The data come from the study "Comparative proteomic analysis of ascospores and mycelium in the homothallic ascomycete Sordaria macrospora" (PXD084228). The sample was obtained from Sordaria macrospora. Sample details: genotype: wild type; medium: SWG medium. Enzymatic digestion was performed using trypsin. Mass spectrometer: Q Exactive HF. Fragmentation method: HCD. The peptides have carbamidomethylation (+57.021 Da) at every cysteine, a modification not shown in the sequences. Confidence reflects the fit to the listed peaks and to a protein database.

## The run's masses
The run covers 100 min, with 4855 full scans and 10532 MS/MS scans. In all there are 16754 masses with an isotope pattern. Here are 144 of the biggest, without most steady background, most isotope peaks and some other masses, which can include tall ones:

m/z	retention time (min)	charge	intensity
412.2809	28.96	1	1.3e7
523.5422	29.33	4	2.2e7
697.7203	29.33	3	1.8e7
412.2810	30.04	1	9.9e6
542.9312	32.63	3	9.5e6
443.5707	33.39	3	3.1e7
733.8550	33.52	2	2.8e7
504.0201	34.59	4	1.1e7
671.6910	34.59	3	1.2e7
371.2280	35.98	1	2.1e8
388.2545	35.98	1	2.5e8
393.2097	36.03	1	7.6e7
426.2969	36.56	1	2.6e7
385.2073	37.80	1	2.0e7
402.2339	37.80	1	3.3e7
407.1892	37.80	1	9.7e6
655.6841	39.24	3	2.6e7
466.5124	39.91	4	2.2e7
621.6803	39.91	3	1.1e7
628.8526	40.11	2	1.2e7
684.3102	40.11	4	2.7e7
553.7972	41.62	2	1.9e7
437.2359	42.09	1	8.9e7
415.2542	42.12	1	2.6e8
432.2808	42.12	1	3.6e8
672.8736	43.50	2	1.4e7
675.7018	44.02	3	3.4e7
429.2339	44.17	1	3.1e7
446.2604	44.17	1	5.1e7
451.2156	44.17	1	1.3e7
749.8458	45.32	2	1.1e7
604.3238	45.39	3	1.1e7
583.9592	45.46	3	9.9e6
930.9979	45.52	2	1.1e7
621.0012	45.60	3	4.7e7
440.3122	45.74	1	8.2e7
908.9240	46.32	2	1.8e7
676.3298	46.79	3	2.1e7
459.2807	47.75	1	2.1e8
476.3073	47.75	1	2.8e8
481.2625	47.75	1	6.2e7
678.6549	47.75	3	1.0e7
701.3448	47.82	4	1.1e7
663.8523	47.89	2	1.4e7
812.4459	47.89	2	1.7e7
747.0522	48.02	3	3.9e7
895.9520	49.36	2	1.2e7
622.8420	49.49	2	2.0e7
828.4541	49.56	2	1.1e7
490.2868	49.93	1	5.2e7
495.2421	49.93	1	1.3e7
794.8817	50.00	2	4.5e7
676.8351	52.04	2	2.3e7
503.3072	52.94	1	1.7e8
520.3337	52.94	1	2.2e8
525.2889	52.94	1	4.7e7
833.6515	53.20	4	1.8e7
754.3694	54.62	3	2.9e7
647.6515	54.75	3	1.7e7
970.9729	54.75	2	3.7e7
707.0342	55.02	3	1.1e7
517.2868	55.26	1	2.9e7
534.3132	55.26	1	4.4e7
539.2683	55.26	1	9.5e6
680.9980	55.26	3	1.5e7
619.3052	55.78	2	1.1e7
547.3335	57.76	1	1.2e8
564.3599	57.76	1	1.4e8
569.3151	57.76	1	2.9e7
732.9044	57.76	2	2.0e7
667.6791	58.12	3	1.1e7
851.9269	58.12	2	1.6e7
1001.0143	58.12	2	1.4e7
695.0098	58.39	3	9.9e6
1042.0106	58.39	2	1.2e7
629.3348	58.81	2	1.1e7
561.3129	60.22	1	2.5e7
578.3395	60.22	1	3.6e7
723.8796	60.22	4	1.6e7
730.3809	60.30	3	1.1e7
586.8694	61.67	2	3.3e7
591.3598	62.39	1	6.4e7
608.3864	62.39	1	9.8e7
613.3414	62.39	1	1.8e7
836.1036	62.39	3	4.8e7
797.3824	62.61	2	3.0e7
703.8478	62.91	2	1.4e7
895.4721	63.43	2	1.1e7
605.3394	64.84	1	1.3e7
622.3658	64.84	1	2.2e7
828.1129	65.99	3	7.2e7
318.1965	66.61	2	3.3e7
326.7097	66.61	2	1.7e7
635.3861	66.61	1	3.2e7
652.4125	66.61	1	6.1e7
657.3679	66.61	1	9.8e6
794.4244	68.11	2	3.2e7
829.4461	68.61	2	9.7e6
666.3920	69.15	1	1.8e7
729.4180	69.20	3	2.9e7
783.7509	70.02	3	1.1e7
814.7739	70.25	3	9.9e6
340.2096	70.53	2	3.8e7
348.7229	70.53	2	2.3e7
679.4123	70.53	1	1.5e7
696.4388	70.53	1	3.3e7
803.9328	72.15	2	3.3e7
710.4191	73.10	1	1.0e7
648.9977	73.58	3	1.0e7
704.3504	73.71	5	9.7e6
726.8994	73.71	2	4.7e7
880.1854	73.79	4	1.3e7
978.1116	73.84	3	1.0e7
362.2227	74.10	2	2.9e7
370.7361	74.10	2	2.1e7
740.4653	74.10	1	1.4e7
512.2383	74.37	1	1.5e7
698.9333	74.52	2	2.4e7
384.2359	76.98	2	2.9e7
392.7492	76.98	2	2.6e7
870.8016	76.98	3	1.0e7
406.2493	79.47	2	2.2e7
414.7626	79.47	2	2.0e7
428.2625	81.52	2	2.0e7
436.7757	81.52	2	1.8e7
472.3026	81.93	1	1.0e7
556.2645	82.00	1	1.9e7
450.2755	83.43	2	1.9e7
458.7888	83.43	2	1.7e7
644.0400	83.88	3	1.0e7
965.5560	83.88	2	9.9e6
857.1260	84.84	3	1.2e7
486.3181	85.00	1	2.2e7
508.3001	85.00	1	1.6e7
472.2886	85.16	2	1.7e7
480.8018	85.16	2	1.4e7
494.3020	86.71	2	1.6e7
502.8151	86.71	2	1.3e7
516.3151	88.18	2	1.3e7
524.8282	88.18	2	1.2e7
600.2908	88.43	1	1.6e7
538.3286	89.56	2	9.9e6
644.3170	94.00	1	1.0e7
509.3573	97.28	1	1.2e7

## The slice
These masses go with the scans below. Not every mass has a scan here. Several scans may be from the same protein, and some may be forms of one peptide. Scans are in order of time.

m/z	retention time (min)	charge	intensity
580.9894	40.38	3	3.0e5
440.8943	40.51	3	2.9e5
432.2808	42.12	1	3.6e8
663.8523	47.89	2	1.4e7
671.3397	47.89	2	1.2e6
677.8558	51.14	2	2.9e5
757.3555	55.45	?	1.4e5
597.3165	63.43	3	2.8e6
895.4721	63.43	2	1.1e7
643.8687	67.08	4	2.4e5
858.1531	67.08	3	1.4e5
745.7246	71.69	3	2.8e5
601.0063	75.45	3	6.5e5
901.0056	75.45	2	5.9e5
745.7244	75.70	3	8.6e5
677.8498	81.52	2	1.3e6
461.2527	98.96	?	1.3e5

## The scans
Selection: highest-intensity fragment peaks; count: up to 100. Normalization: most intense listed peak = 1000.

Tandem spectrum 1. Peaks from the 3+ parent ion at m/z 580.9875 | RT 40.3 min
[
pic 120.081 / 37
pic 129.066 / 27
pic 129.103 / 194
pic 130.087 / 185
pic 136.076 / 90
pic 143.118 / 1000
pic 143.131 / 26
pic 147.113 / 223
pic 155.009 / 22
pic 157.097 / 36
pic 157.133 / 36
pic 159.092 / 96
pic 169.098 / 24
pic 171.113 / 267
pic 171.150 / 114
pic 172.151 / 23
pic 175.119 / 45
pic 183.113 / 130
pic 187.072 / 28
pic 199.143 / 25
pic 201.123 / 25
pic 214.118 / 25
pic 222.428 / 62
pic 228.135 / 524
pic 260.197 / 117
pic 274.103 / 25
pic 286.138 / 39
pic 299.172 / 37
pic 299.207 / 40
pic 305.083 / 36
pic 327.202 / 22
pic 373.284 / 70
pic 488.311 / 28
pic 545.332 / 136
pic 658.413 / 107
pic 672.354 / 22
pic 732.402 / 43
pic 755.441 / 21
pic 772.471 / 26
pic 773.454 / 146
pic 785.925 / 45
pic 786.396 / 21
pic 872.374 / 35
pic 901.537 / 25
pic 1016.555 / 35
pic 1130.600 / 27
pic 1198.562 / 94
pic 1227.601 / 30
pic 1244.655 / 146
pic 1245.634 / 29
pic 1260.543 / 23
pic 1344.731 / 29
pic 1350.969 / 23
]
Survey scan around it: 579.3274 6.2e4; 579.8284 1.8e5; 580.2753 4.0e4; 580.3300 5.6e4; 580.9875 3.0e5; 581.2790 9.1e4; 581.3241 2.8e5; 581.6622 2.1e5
Ions assigned: 147.113 y1, 260.197 y2, 373.284 y3, 488.311 y4, 545.332 y5, 658.413 y6, 773.454 y7, 901.537 y8, 1016.555 y9, 1130.600 y10, 1244.655 y11, 672.354 y12^2, 785.925 y15^2, 171.113 b2, 228.135 b3, 299.172 b4, 129.103 y1-H2O, 130.087 y1-NH3, 755.441 y7-H2O, 1227.601 y11-NH3, 143.118 a2, 129.066 internal GA, 157.097 internal VG, 171.150 internal VV-CO, 199.143 internal VV, 214.118 internal VN, 286.138 internal DIG, 327.202 internal VGAV
Candidates:
* AVGAVVNNDKDIGDLLK - very high
Source protein: Alpha-1,4 glucan phosphorylase (SMACR_09126, A0A8S8ZGG3)

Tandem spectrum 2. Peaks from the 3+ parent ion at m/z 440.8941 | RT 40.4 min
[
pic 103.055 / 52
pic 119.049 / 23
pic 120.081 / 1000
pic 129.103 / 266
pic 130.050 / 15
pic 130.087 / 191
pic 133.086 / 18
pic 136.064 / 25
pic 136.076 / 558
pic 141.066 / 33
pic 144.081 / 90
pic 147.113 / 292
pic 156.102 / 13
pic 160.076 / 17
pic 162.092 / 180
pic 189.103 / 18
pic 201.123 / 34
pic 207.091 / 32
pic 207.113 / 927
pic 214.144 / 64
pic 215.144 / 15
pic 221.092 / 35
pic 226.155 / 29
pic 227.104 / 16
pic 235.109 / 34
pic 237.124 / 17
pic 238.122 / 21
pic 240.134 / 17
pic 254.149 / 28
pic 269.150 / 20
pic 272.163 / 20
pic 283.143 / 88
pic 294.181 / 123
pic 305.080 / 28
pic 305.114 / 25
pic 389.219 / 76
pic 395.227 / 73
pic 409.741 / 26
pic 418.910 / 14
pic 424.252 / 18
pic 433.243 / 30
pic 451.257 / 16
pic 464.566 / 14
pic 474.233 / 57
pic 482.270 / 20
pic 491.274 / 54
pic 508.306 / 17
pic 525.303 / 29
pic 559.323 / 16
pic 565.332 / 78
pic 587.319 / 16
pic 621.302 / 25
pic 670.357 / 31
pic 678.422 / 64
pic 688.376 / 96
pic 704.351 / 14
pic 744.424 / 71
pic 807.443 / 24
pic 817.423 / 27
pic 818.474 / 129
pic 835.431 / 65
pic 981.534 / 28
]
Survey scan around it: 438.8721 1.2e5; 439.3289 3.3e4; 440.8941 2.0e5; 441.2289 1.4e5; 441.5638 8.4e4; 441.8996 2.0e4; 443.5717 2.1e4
Ions assigned: no assignments
Candidates: unassigned

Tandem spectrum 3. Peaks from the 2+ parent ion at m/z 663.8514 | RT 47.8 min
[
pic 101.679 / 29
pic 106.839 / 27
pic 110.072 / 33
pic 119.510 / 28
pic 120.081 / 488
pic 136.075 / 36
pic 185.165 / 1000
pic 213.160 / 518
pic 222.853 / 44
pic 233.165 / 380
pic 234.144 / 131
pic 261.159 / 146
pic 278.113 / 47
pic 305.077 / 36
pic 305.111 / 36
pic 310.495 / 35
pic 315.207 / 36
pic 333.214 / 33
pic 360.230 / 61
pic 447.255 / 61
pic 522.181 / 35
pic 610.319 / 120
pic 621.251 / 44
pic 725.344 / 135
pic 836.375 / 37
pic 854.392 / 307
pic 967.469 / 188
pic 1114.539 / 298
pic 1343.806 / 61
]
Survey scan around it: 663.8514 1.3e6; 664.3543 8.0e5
Ions assigned: 234.144 y2, 333.214 y3, 447.255 y4, 610.319 y5, 725.344 y6, 854.392 y7, 967.469 y8, 1114.539 y9, 213.160 b2, 360.230 b3, 315.207 y3-H2O, 836.375 y7-H2O, 185.165 a2, 233.165 internal IF-CO, 261.159 internal IF, 278.113 internal YN, 522.181 internal EDYN, 120.081 immonium F, 136.075 immonium Y
Candidates:
* VIFLEDYNVSK - very high
Source protein: Alpha-1,4 glucan phosphorylase (SMACR_09126, A0A8S8ZGG3)

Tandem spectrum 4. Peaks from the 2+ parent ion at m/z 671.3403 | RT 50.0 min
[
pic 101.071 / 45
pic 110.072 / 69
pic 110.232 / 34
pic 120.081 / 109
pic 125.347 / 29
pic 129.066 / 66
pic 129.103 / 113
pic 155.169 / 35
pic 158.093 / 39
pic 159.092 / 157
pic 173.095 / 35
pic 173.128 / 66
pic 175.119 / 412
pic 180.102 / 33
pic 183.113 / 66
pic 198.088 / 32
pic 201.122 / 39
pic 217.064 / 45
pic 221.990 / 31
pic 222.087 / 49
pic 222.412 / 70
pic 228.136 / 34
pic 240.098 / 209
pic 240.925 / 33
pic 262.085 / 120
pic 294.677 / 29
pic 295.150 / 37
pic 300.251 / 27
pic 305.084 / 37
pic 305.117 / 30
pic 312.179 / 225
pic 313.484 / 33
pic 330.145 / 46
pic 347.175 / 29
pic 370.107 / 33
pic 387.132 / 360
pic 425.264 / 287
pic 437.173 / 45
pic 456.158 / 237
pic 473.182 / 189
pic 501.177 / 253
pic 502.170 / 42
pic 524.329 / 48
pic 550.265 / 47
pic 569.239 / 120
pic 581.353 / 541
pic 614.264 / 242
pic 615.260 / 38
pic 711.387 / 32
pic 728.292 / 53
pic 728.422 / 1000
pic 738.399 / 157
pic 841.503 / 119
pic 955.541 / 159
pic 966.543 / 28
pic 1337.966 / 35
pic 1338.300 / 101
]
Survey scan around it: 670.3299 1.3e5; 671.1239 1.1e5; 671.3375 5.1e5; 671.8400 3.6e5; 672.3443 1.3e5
Ions assigned: 175.119 y1, 312.179 y2, 425.264 y3, 524.329 y4, 581.353 y5, 728.422 y6, 841.503 y7, 955.541 y8, 240.098 b2, 387.132 b3, 501.177 b4, 614.264 b5, 158.093 y1-NH3, 295.150 y2-NH3, 711.387 y6-NH3, 222.087 b2-H2O, 370.107 b3-NH3, 550.265 b5-CH4SO, 473.182 a4, 228.136 internal NI, 262.085 internal M(ox)N, 101.071 immonium Q, 110.072 immonium H, 120.081 immonium F
Candidates:
* (pyro)-QQM(ox)NIFGVIHR - very high
Source protein: Alpha-1,4 glucan phosphorylase (SMACR_09126, A0A8S8ZGG3)

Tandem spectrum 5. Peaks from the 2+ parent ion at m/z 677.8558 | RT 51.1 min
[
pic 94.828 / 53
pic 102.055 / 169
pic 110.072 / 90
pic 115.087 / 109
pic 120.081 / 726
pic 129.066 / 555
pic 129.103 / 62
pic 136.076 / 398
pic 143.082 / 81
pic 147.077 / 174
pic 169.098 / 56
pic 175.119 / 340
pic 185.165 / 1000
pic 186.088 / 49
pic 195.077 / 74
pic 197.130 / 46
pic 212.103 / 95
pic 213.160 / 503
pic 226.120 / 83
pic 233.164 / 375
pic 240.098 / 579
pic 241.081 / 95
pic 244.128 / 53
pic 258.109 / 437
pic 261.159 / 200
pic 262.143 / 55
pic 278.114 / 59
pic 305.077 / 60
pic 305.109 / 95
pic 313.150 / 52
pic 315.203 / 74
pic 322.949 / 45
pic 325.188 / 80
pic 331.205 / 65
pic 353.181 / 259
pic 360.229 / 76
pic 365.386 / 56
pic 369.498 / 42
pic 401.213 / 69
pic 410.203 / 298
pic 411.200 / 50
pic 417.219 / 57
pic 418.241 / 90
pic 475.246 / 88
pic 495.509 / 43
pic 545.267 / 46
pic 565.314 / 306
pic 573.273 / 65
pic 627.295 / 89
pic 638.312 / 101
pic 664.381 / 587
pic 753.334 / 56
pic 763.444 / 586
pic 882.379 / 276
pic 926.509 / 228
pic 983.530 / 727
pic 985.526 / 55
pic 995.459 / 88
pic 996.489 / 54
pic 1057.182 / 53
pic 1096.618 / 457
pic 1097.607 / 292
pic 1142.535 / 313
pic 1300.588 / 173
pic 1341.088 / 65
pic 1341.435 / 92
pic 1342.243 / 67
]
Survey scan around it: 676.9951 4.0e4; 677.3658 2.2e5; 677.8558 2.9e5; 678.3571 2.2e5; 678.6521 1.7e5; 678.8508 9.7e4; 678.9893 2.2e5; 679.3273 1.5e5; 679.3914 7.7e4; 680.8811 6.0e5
Relative to scan 3, the neutral mass is about 28.01 Da heavier. The peaks in common include scan 3's b2 and b3. Moved by the same mass: that scan's y5 to 638.312, y8 to 995.459, y9 to 1142.535.
Ions assigned: 262.143 y2, 475.246 y4, 638.312 y5, 753.334 y6, 882.379 y7, 995.459 y8, 1142.535 y9, 213.160 b2, 360.229 b3, 129.103 y1-H2O, 244.128 y2-H2O, 185.165 a2, 102.055 immonium E, 120.081 immonium F, 136.076 immonium Y
Candidates:
* VIFLEDYNVS(fo)K - high
Source protein: Alpha-1,4 glucan phosphorylase (SMACR_09126, A0A8S8ZGG3)

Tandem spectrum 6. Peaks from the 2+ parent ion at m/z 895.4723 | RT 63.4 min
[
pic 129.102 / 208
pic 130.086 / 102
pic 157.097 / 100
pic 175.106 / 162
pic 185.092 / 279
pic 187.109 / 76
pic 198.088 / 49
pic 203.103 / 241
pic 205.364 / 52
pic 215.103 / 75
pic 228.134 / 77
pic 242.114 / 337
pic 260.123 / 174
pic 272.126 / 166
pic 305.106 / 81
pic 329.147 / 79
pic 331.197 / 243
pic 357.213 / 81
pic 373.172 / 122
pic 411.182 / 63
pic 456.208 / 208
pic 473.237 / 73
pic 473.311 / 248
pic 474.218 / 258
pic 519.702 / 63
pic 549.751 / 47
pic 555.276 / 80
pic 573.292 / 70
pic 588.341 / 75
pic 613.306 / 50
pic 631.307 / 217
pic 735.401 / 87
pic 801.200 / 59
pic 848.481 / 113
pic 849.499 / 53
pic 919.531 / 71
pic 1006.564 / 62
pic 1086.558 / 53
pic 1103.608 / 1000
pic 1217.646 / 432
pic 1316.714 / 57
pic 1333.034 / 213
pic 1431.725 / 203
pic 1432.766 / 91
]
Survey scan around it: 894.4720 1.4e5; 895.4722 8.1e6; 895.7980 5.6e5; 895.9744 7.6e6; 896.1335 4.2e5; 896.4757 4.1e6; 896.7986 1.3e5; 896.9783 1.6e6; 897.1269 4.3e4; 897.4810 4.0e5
Ions assigned: 473.311 y4, 588.341 y5, 735.401 y6, 848.481 y7, 919.531 y8, 1006.564 y9, 1103.608 y10, 1217.646 y11, 1316.714 y12, 1431.725 y13, 203.103 b2, 260.123 b3, 474.218 b5, 573.292 b6, 129.102 y1-H2O, 130.086 y1-NH3, 357.213 y3-NH3, 185.092 b2-H2O, 242.114 b3-H2O, 456.208 b5-H2O, 555.276 b6-H2O, 175.106 a2, 157.097 internal GV, 187.109 internal VD-CO, 215.103 internal VD, 228.134 internal VQ, 272.126 internal GVD, 329.147 internal DVN, 373.172 internal TGVD, 631.307 internal PSALFD
Candidates:
* TTGVDVNPSALFDVQVK - very high
Source protein: Alpha-1,4 glucan phosphorylase (SMACR_09126, A0A8S8ZGG3)

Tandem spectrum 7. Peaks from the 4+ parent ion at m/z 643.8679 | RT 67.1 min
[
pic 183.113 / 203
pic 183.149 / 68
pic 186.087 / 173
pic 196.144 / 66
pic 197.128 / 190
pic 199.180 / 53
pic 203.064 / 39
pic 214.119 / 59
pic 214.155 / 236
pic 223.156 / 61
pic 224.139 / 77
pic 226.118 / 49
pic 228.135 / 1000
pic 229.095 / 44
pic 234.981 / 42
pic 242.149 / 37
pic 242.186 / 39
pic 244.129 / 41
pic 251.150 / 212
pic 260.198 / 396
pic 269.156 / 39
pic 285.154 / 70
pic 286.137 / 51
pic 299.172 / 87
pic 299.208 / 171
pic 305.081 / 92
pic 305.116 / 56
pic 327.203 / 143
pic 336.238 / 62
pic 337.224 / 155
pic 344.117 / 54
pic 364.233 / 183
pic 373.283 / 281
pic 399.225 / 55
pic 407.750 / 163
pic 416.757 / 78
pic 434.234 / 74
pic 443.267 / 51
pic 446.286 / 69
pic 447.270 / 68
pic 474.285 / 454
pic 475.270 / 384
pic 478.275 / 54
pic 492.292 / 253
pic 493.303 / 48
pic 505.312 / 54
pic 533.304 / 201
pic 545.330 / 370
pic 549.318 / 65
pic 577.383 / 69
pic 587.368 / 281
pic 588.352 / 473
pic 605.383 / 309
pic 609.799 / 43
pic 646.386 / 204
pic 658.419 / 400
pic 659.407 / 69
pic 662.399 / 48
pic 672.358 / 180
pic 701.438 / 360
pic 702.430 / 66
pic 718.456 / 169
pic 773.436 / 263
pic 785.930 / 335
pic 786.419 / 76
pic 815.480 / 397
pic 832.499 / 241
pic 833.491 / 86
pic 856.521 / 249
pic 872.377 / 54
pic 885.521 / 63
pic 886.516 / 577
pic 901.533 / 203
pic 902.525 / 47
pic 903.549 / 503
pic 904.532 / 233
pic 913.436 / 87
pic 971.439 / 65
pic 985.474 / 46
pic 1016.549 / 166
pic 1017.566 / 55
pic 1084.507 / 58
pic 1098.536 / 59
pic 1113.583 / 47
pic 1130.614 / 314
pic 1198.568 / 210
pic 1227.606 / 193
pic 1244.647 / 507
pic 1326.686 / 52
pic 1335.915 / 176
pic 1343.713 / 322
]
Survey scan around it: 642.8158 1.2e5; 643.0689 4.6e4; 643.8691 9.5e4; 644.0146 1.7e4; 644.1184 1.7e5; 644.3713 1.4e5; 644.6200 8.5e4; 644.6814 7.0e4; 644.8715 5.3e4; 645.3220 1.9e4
Against scan 1, this peptide measures about 831.50 Da heavier. The peaks in common include scan 1's y6, y7, y8, y9, y10, y11, y12^2 and y15^2.
Ions assigned: 260.198 y2, 373.283 y3, 545.330 y5, 658.419 y6, 773.436 y7, 901.533 y8, 1016.549 y9, 1130.614 y10, 1244.647 y11, 1343.713 y12, 672.358 y12^2, 785.930 y15^2, 815.480 y23^3, 242.149 b2, 492.292 b4, 605.383 b5, 718.456 b6, 832.499 b7, 416.757 b7^2, 903.549 b8, 242.186 y2-H2O, 1113.583 y10-NH3, 1227.606 y11-NH3, 1326.686 y12-NH3, 224.139 b2-H2O, 337.224 b3-H2O, 474.285 b4-H2O, 475.270 b4-NH3, 587.368 b5-H2O, 588.352 b5-NH3, 701.438 b6-NH3, 407.750 b7-H2O^2, 885.521 b8-H2O, 886.516 b8-NH3, 443.267 b8-H2O^2, 493.303 b9-NH3^2, 214.155 a2, 577.383 a5, 186.087 internal NA, 214.119 internal VN, 223.156 internal IH-CO, 228.135 internal IN, 229.095 internal NN, 244.129 internal DK, 251.150 internal IH, 285.154 internal NAV, 299.172 internal INA, 327.203 internal VGAV, 344.117 internal NND, 364.233 internal IIH, 399.225 internal IGDL, 478.275 internal HLIN
Candidates:
* QIIHLINAVGAVVNNDKDIGDLLK - very high
Source protein: Alpha-1,4 glucan phosphorylase (SMACR_09126, A0A8S8ZGG3)

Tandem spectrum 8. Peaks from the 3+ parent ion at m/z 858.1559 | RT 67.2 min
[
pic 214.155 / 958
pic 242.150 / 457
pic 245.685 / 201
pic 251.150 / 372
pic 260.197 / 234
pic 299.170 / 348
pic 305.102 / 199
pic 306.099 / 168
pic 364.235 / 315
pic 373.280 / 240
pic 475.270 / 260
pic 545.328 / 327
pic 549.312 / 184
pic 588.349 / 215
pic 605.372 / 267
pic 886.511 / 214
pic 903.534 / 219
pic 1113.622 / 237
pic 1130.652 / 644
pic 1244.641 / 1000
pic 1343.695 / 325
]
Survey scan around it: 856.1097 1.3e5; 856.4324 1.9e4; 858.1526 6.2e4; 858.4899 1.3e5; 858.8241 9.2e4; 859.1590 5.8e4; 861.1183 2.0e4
The same neutral mass as scan 7, in a different charge state and at about the same time. Shared peaks include that scan's b2, b5, b8, y2, y3, y5, y11 and y12.
Ions assigned: 260.197 y2, 373.280 y3, 545.328 y5, 1244.641 y11, 1343.695 y12, 242.150 b2, 605.372 b5, 903.534 b8, 1130.652 b11, 475.270 b4-NH3, 588.349 b5-NH3, 886.511 b8-NH3, 1113.622 b11-NH3, 214.155 a2, 251.150 internal IH, 299.170 internal INA, 364.235 internal IIH
Candidates:
* QIIHLINAVGAVVNNDKDIGDLLK - high
Source protein: Alpha-1,4 glucan phosphorylase (SMACR_09126, A0A8S8ZGG3)

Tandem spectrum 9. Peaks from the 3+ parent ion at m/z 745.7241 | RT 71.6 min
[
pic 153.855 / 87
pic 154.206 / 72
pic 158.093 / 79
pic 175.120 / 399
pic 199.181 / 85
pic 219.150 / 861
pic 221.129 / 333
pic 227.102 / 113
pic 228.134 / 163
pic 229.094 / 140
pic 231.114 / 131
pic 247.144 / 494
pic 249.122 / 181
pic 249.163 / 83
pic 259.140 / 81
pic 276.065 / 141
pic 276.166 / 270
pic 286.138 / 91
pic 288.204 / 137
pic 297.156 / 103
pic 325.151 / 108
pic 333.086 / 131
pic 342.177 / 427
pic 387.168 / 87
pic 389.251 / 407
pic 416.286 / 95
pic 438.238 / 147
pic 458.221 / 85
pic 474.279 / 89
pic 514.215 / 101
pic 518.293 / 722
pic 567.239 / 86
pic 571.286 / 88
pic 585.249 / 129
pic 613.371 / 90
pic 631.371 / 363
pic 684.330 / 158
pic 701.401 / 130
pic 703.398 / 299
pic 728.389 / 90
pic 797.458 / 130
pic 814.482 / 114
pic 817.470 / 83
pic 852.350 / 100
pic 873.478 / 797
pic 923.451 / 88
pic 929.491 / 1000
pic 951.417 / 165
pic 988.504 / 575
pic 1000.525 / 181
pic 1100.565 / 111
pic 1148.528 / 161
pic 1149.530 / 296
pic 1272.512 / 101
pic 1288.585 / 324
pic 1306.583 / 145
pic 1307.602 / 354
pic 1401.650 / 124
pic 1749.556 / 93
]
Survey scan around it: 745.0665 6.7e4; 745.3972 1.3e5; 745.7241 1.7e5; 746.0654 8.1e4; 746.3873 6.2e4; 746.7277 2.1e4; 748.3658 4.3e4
Ions assigned: 175.120 y1, 276.166 y2, 389.251 y3, 518.293 y4, 631.371 y5, 873.478 y8, 988.504 y9, 1148.528 y10, 247.144 b2, 701.401 b7, 814.482 b8, 158.093 y1-NH3, 259.140 y2-NH3, 613.371 y5-H2O, 728.389 y6-NH3, 1288.585 y12-H2O, 571.286 b6-NH3, 797.458 b8-NH3, 219.150 a2, 228.134 internal LN, 229.094 internal NGG, 276.065 internal CD, 333.086 internal CDG, 342.177 internal LNGG, 1149.530 y10 iso1
Candidates:
* FVLNGGLIIGTCDGANIEITR with an M+2 precursor - high
* FVLN(deam)GGLIIGTCDGANIEITR with an M+1 precursor - very low
Source protein: Alpha-1,4 glucan phosphorylase (SMACR_09126, A0A8S8ZGG3)

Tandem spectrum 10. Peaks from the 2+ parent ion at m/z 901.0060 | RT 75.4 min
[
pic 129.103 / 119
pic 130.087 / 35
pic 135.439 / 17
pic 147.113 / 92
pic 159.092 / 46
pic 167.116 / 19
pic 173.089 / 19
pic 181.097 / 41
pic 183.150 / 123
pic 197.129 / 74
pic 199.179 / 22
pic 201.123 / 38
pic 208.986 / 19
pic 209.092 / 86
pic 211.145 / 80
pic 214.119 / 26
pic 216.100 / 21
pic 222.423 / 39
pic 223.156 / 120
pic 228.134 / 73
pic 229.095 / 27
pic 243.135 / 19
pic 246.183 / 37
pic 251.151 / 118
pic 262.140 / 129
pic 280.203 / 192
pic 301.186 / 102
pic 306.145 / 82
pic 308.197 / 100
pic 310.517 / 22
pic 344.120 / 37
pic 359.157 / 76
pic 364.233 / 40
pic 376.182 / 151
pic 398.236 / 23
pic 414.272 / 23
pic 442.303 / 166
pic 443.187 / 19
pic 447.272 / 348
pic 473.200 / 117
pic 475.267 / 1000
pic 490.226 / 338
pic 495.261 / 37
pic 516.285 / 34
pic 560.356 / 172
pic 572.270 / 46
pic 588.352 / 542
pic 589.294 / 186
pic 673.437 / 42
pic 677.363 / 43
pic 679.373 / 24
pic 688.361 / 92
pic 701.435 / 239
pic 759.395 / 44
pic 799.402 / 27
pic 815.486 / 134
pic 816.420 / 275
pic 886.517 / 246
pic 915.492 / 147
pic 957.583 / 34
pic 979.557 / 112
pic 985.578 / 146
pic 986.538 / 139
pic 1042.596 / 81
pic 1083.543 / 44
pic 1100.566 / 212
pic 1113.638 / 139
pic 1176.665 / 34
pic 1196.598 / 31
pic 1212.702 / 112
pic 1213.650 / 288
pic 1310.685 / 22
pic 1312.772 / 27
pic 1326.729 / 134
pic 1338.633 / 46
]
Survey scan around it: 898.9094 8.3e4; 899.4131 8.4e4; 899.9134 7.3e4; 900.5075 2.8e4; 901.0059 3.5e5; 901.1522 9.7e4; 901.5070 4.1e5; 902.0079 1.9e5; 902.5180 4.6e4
Ions assigned: 147.113 y1, 262.140 y2, 376.182 y3, 490.226 y4, 589.294 y5, 688.361 y6, 759.395 y7, 816.420 y8, 915.492 y9, 986.538 y10, 1100.566 y11, 1213.650 y12, 1326.729 y13, 475.267 b4, 588.352 b5, 701.435 b6, 815.486 b7, 886.517 b8, 985.578 b9, 1042.596 b10, 1113.638 b11, 1212.702 b12, 129.103 y1-H2O, 130.087 y1-NH3, 359.157 y3-NH3, 473.200 y4-NH3, 572.270 y5-NH3, 799.402 y8-NH3, 1083.543 y11-NH3, 197.129 a2, 447.272 a4, 560.356 a5, 673.437 a6, 957.583 a9, 214.119 internal VN, 223.156 internal IH-CO, 228.134 internal IN, 251.151 internal IH, 344.120 internal NND, 364.233 internal IIH, 398.236 internal INAV, 443.187 internal VNND
Candidates:
* (pyro)-QIIHLINAVGAVVNNDK - very high
Source protein: Alpha-1,4 glucan phosphorylase (SMACR_09126, A0A8S8ZGG3)

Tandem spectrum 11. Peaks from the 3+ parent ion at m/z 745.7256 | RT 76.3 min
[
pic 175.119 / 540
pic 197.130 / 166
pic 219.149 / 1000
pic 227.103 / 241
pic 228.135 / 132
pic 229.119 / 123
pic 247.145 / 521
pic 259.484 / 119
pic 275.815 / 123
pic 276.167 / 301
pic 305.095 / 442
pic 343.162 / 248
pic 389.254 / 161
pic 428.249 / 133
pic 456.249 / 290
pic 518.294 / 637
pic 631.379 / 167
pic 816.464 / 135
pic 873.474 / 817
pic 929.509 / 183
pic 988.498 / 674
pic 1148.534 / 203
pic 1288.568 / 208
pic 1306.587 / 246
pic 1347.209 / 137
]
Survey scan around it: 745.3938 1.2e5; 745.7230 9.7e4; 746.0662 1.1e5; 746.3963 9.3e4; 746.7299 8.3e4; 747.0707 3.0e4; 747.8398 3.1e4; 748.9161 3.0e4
Ions assigned: 175.119 y1, 276.167 y2, 389.254 y3, 518.294 y4, 631.379 y5, 816.464 y7, 873.474 y8, 988.498 y9, 1148.534 y10, 1306.587 y12, 247.145 b2, 219.149 a2, 228.135 internal NI, 229.119 internal LN(deam), 343.162 internal LN(deam)GG
Candidates:
* FVLN(deam)GGLIIGTCDGANIEITR with an M+1 precursor - moderate
* FVLNGGLIIGTCDGANIEITR with an M+2 precursor - very low
Source protein: Alpha-1,4 glucan phosphorylase (SMACR_09126, A0A8S8ZGG3)

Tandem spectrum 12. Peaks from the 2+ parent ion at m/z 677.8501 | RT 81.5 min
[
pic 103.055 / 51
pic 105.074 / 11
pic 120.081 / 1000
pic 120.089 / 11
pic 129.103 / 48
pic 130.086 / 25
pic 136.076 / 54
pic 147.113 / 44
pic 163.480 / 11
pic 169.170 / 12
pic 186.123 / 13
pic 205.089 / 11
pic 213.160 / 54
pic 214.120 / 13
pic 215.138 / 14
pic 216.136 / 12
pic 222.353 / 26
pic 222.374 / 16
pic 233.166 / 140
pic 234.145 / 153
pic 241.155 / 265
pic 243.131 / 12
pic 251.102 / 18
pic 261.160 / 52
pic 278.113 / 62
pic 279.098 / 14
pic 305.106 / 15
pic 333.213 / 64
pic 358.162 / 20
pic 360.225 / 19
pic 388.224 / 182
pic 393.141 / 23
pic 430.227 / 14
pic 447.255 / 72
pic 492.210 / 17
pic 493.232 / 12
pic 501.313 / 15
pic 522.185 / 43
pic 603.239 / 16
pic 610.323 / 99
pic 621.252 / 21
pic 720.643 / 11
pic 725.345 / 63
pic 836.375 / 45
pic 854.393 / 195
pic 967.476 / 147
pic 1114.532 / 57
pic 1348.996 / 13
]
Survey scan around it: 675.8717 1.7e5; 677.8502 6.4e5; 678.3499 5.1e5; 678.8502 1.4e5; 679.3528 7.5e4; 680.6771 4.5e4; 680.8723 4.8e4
Against scan 3, the neutral mass is about 28.00 Da heavier. Recurring here: scan 3's y2, y3, y4, y5, y6, y7, y8 and y9. Moved by the same mass: that scan's b2 to 241.155, b3 to 388.224.
Ions assigned: 147.113 y1, 234.145 y2, 333.213 y3, 447.255 y4, 610.323 y5, 725.345 y6, 854.393 y7, 967.476 y8, 1114.532 y9, 241.155 b2, 388.224 b3, 501.313 b4, 129.103 y1-H2O, 130.086 y1-NH3, 216.136 y2-H2O, 430.227 y4-NH3, 836.375 y7-H2O, 213.160 a2, 360.225 a3, 186.123 internal NV-CO, 214.120 internal NV, 233.166 internal IF-CO, 251.102 internal DY-CO, 261.160 internal IF, 278.113 internal YN, 279.098 internal DY, 358.162 internal LED, 393.141 internal DYN, 492.210 internal DYNV, 522.185 internal EDYN, 120.081 immonium F, 136.076 immonium Y
Candidates:
* (fo)-VIFLEDYNVSK - high
Source protein: Alpha-1,4 glucan phosphorylase (SMACR_09126, A0A8S8ZGG3)

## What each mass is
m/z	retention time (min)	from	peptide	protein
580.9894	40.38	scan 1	AVGAVVNNDKDIGDLLK	Alpha-1,4 glucan phosphorylase (A0A8S8ZGG3)
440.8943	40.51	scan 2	unknown	-
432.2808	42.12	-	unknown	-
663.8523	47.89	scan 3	VIFLEDYNVSK	Alpha-1,4 glucan phosphorylase (A0A8S8ZGG3)
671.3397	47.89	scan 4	(pyro)-QQM(ox)NIFGVIHR	Alpha-1,4 glucan phosphorylase (A0A8S8ZGG3)
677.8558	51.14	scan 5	VIFLEDYNVS(fo)K	Alpha-1,4 glucan phosphorylase (A0A8S8ZGG3)
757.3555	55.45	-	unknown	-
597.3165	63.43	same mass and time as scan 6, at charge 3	TTGVDVNPSALFDVQVK	Alpha-1,4 glucan phosphorylase (A0A8S8ZGG3)
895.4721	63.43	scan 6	TTGVDVNPSALFDVQVK	Alpha-1,4 glucan phosphorylase (A0A8S8ZGG3)
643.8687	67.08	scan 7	QIIHLINAVGAVVNNDKDIGDLLK	Alpha-1,4 glucan phosphorylase (A0A8S8ZGG3)
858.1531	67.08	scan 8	QIIHLINAVGAVVNNDKDIGDLLK	Alpha-1,4 glucan phosphorylase (A0A8S8ZGG3)
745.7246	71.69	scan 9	FVLNGGLIIGTCDGANIEITR with an M+2 precursor	Alpha-1,4 glucan phosphorylase (A0A8S8ZGG3)
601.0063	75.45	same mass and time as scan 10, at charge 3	(pyro)-QIIHLINAVGAVVNNDK	Alpha-1,4 glucan phosphorylase (A0A8S8ZGG3)
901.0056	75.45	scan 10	(pyro)-QIIHLINAVGAVVNNDK	Alpha-1,4 glucan phosphorylase (A0A8S8ZGG3)
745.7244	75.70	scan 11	FVLN(deam)GGLIIGTCDGANIEITR with an M+1 precursor (uncertain)	Alpha-1,4 glucan phosphorylase (A0A8S8ZGG3)
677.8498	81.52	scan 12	(fo)-VIFLEDYNVSK	Alpha-1,4 glucan phosphorylase (A0A8S8ZGG3)
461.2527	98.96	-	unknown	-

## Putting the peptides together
- Scans 1, 3, 4, 5, 6, 7, 8, 9, 10, 11 and 12: 7 peptides of Alpha-1,4 glucan phosphorylase (SMACR_09126, A0A8S8ZGG3). These scans cover residues 604-620, 628-638, 673-707 and 736-756 of its 887 residues.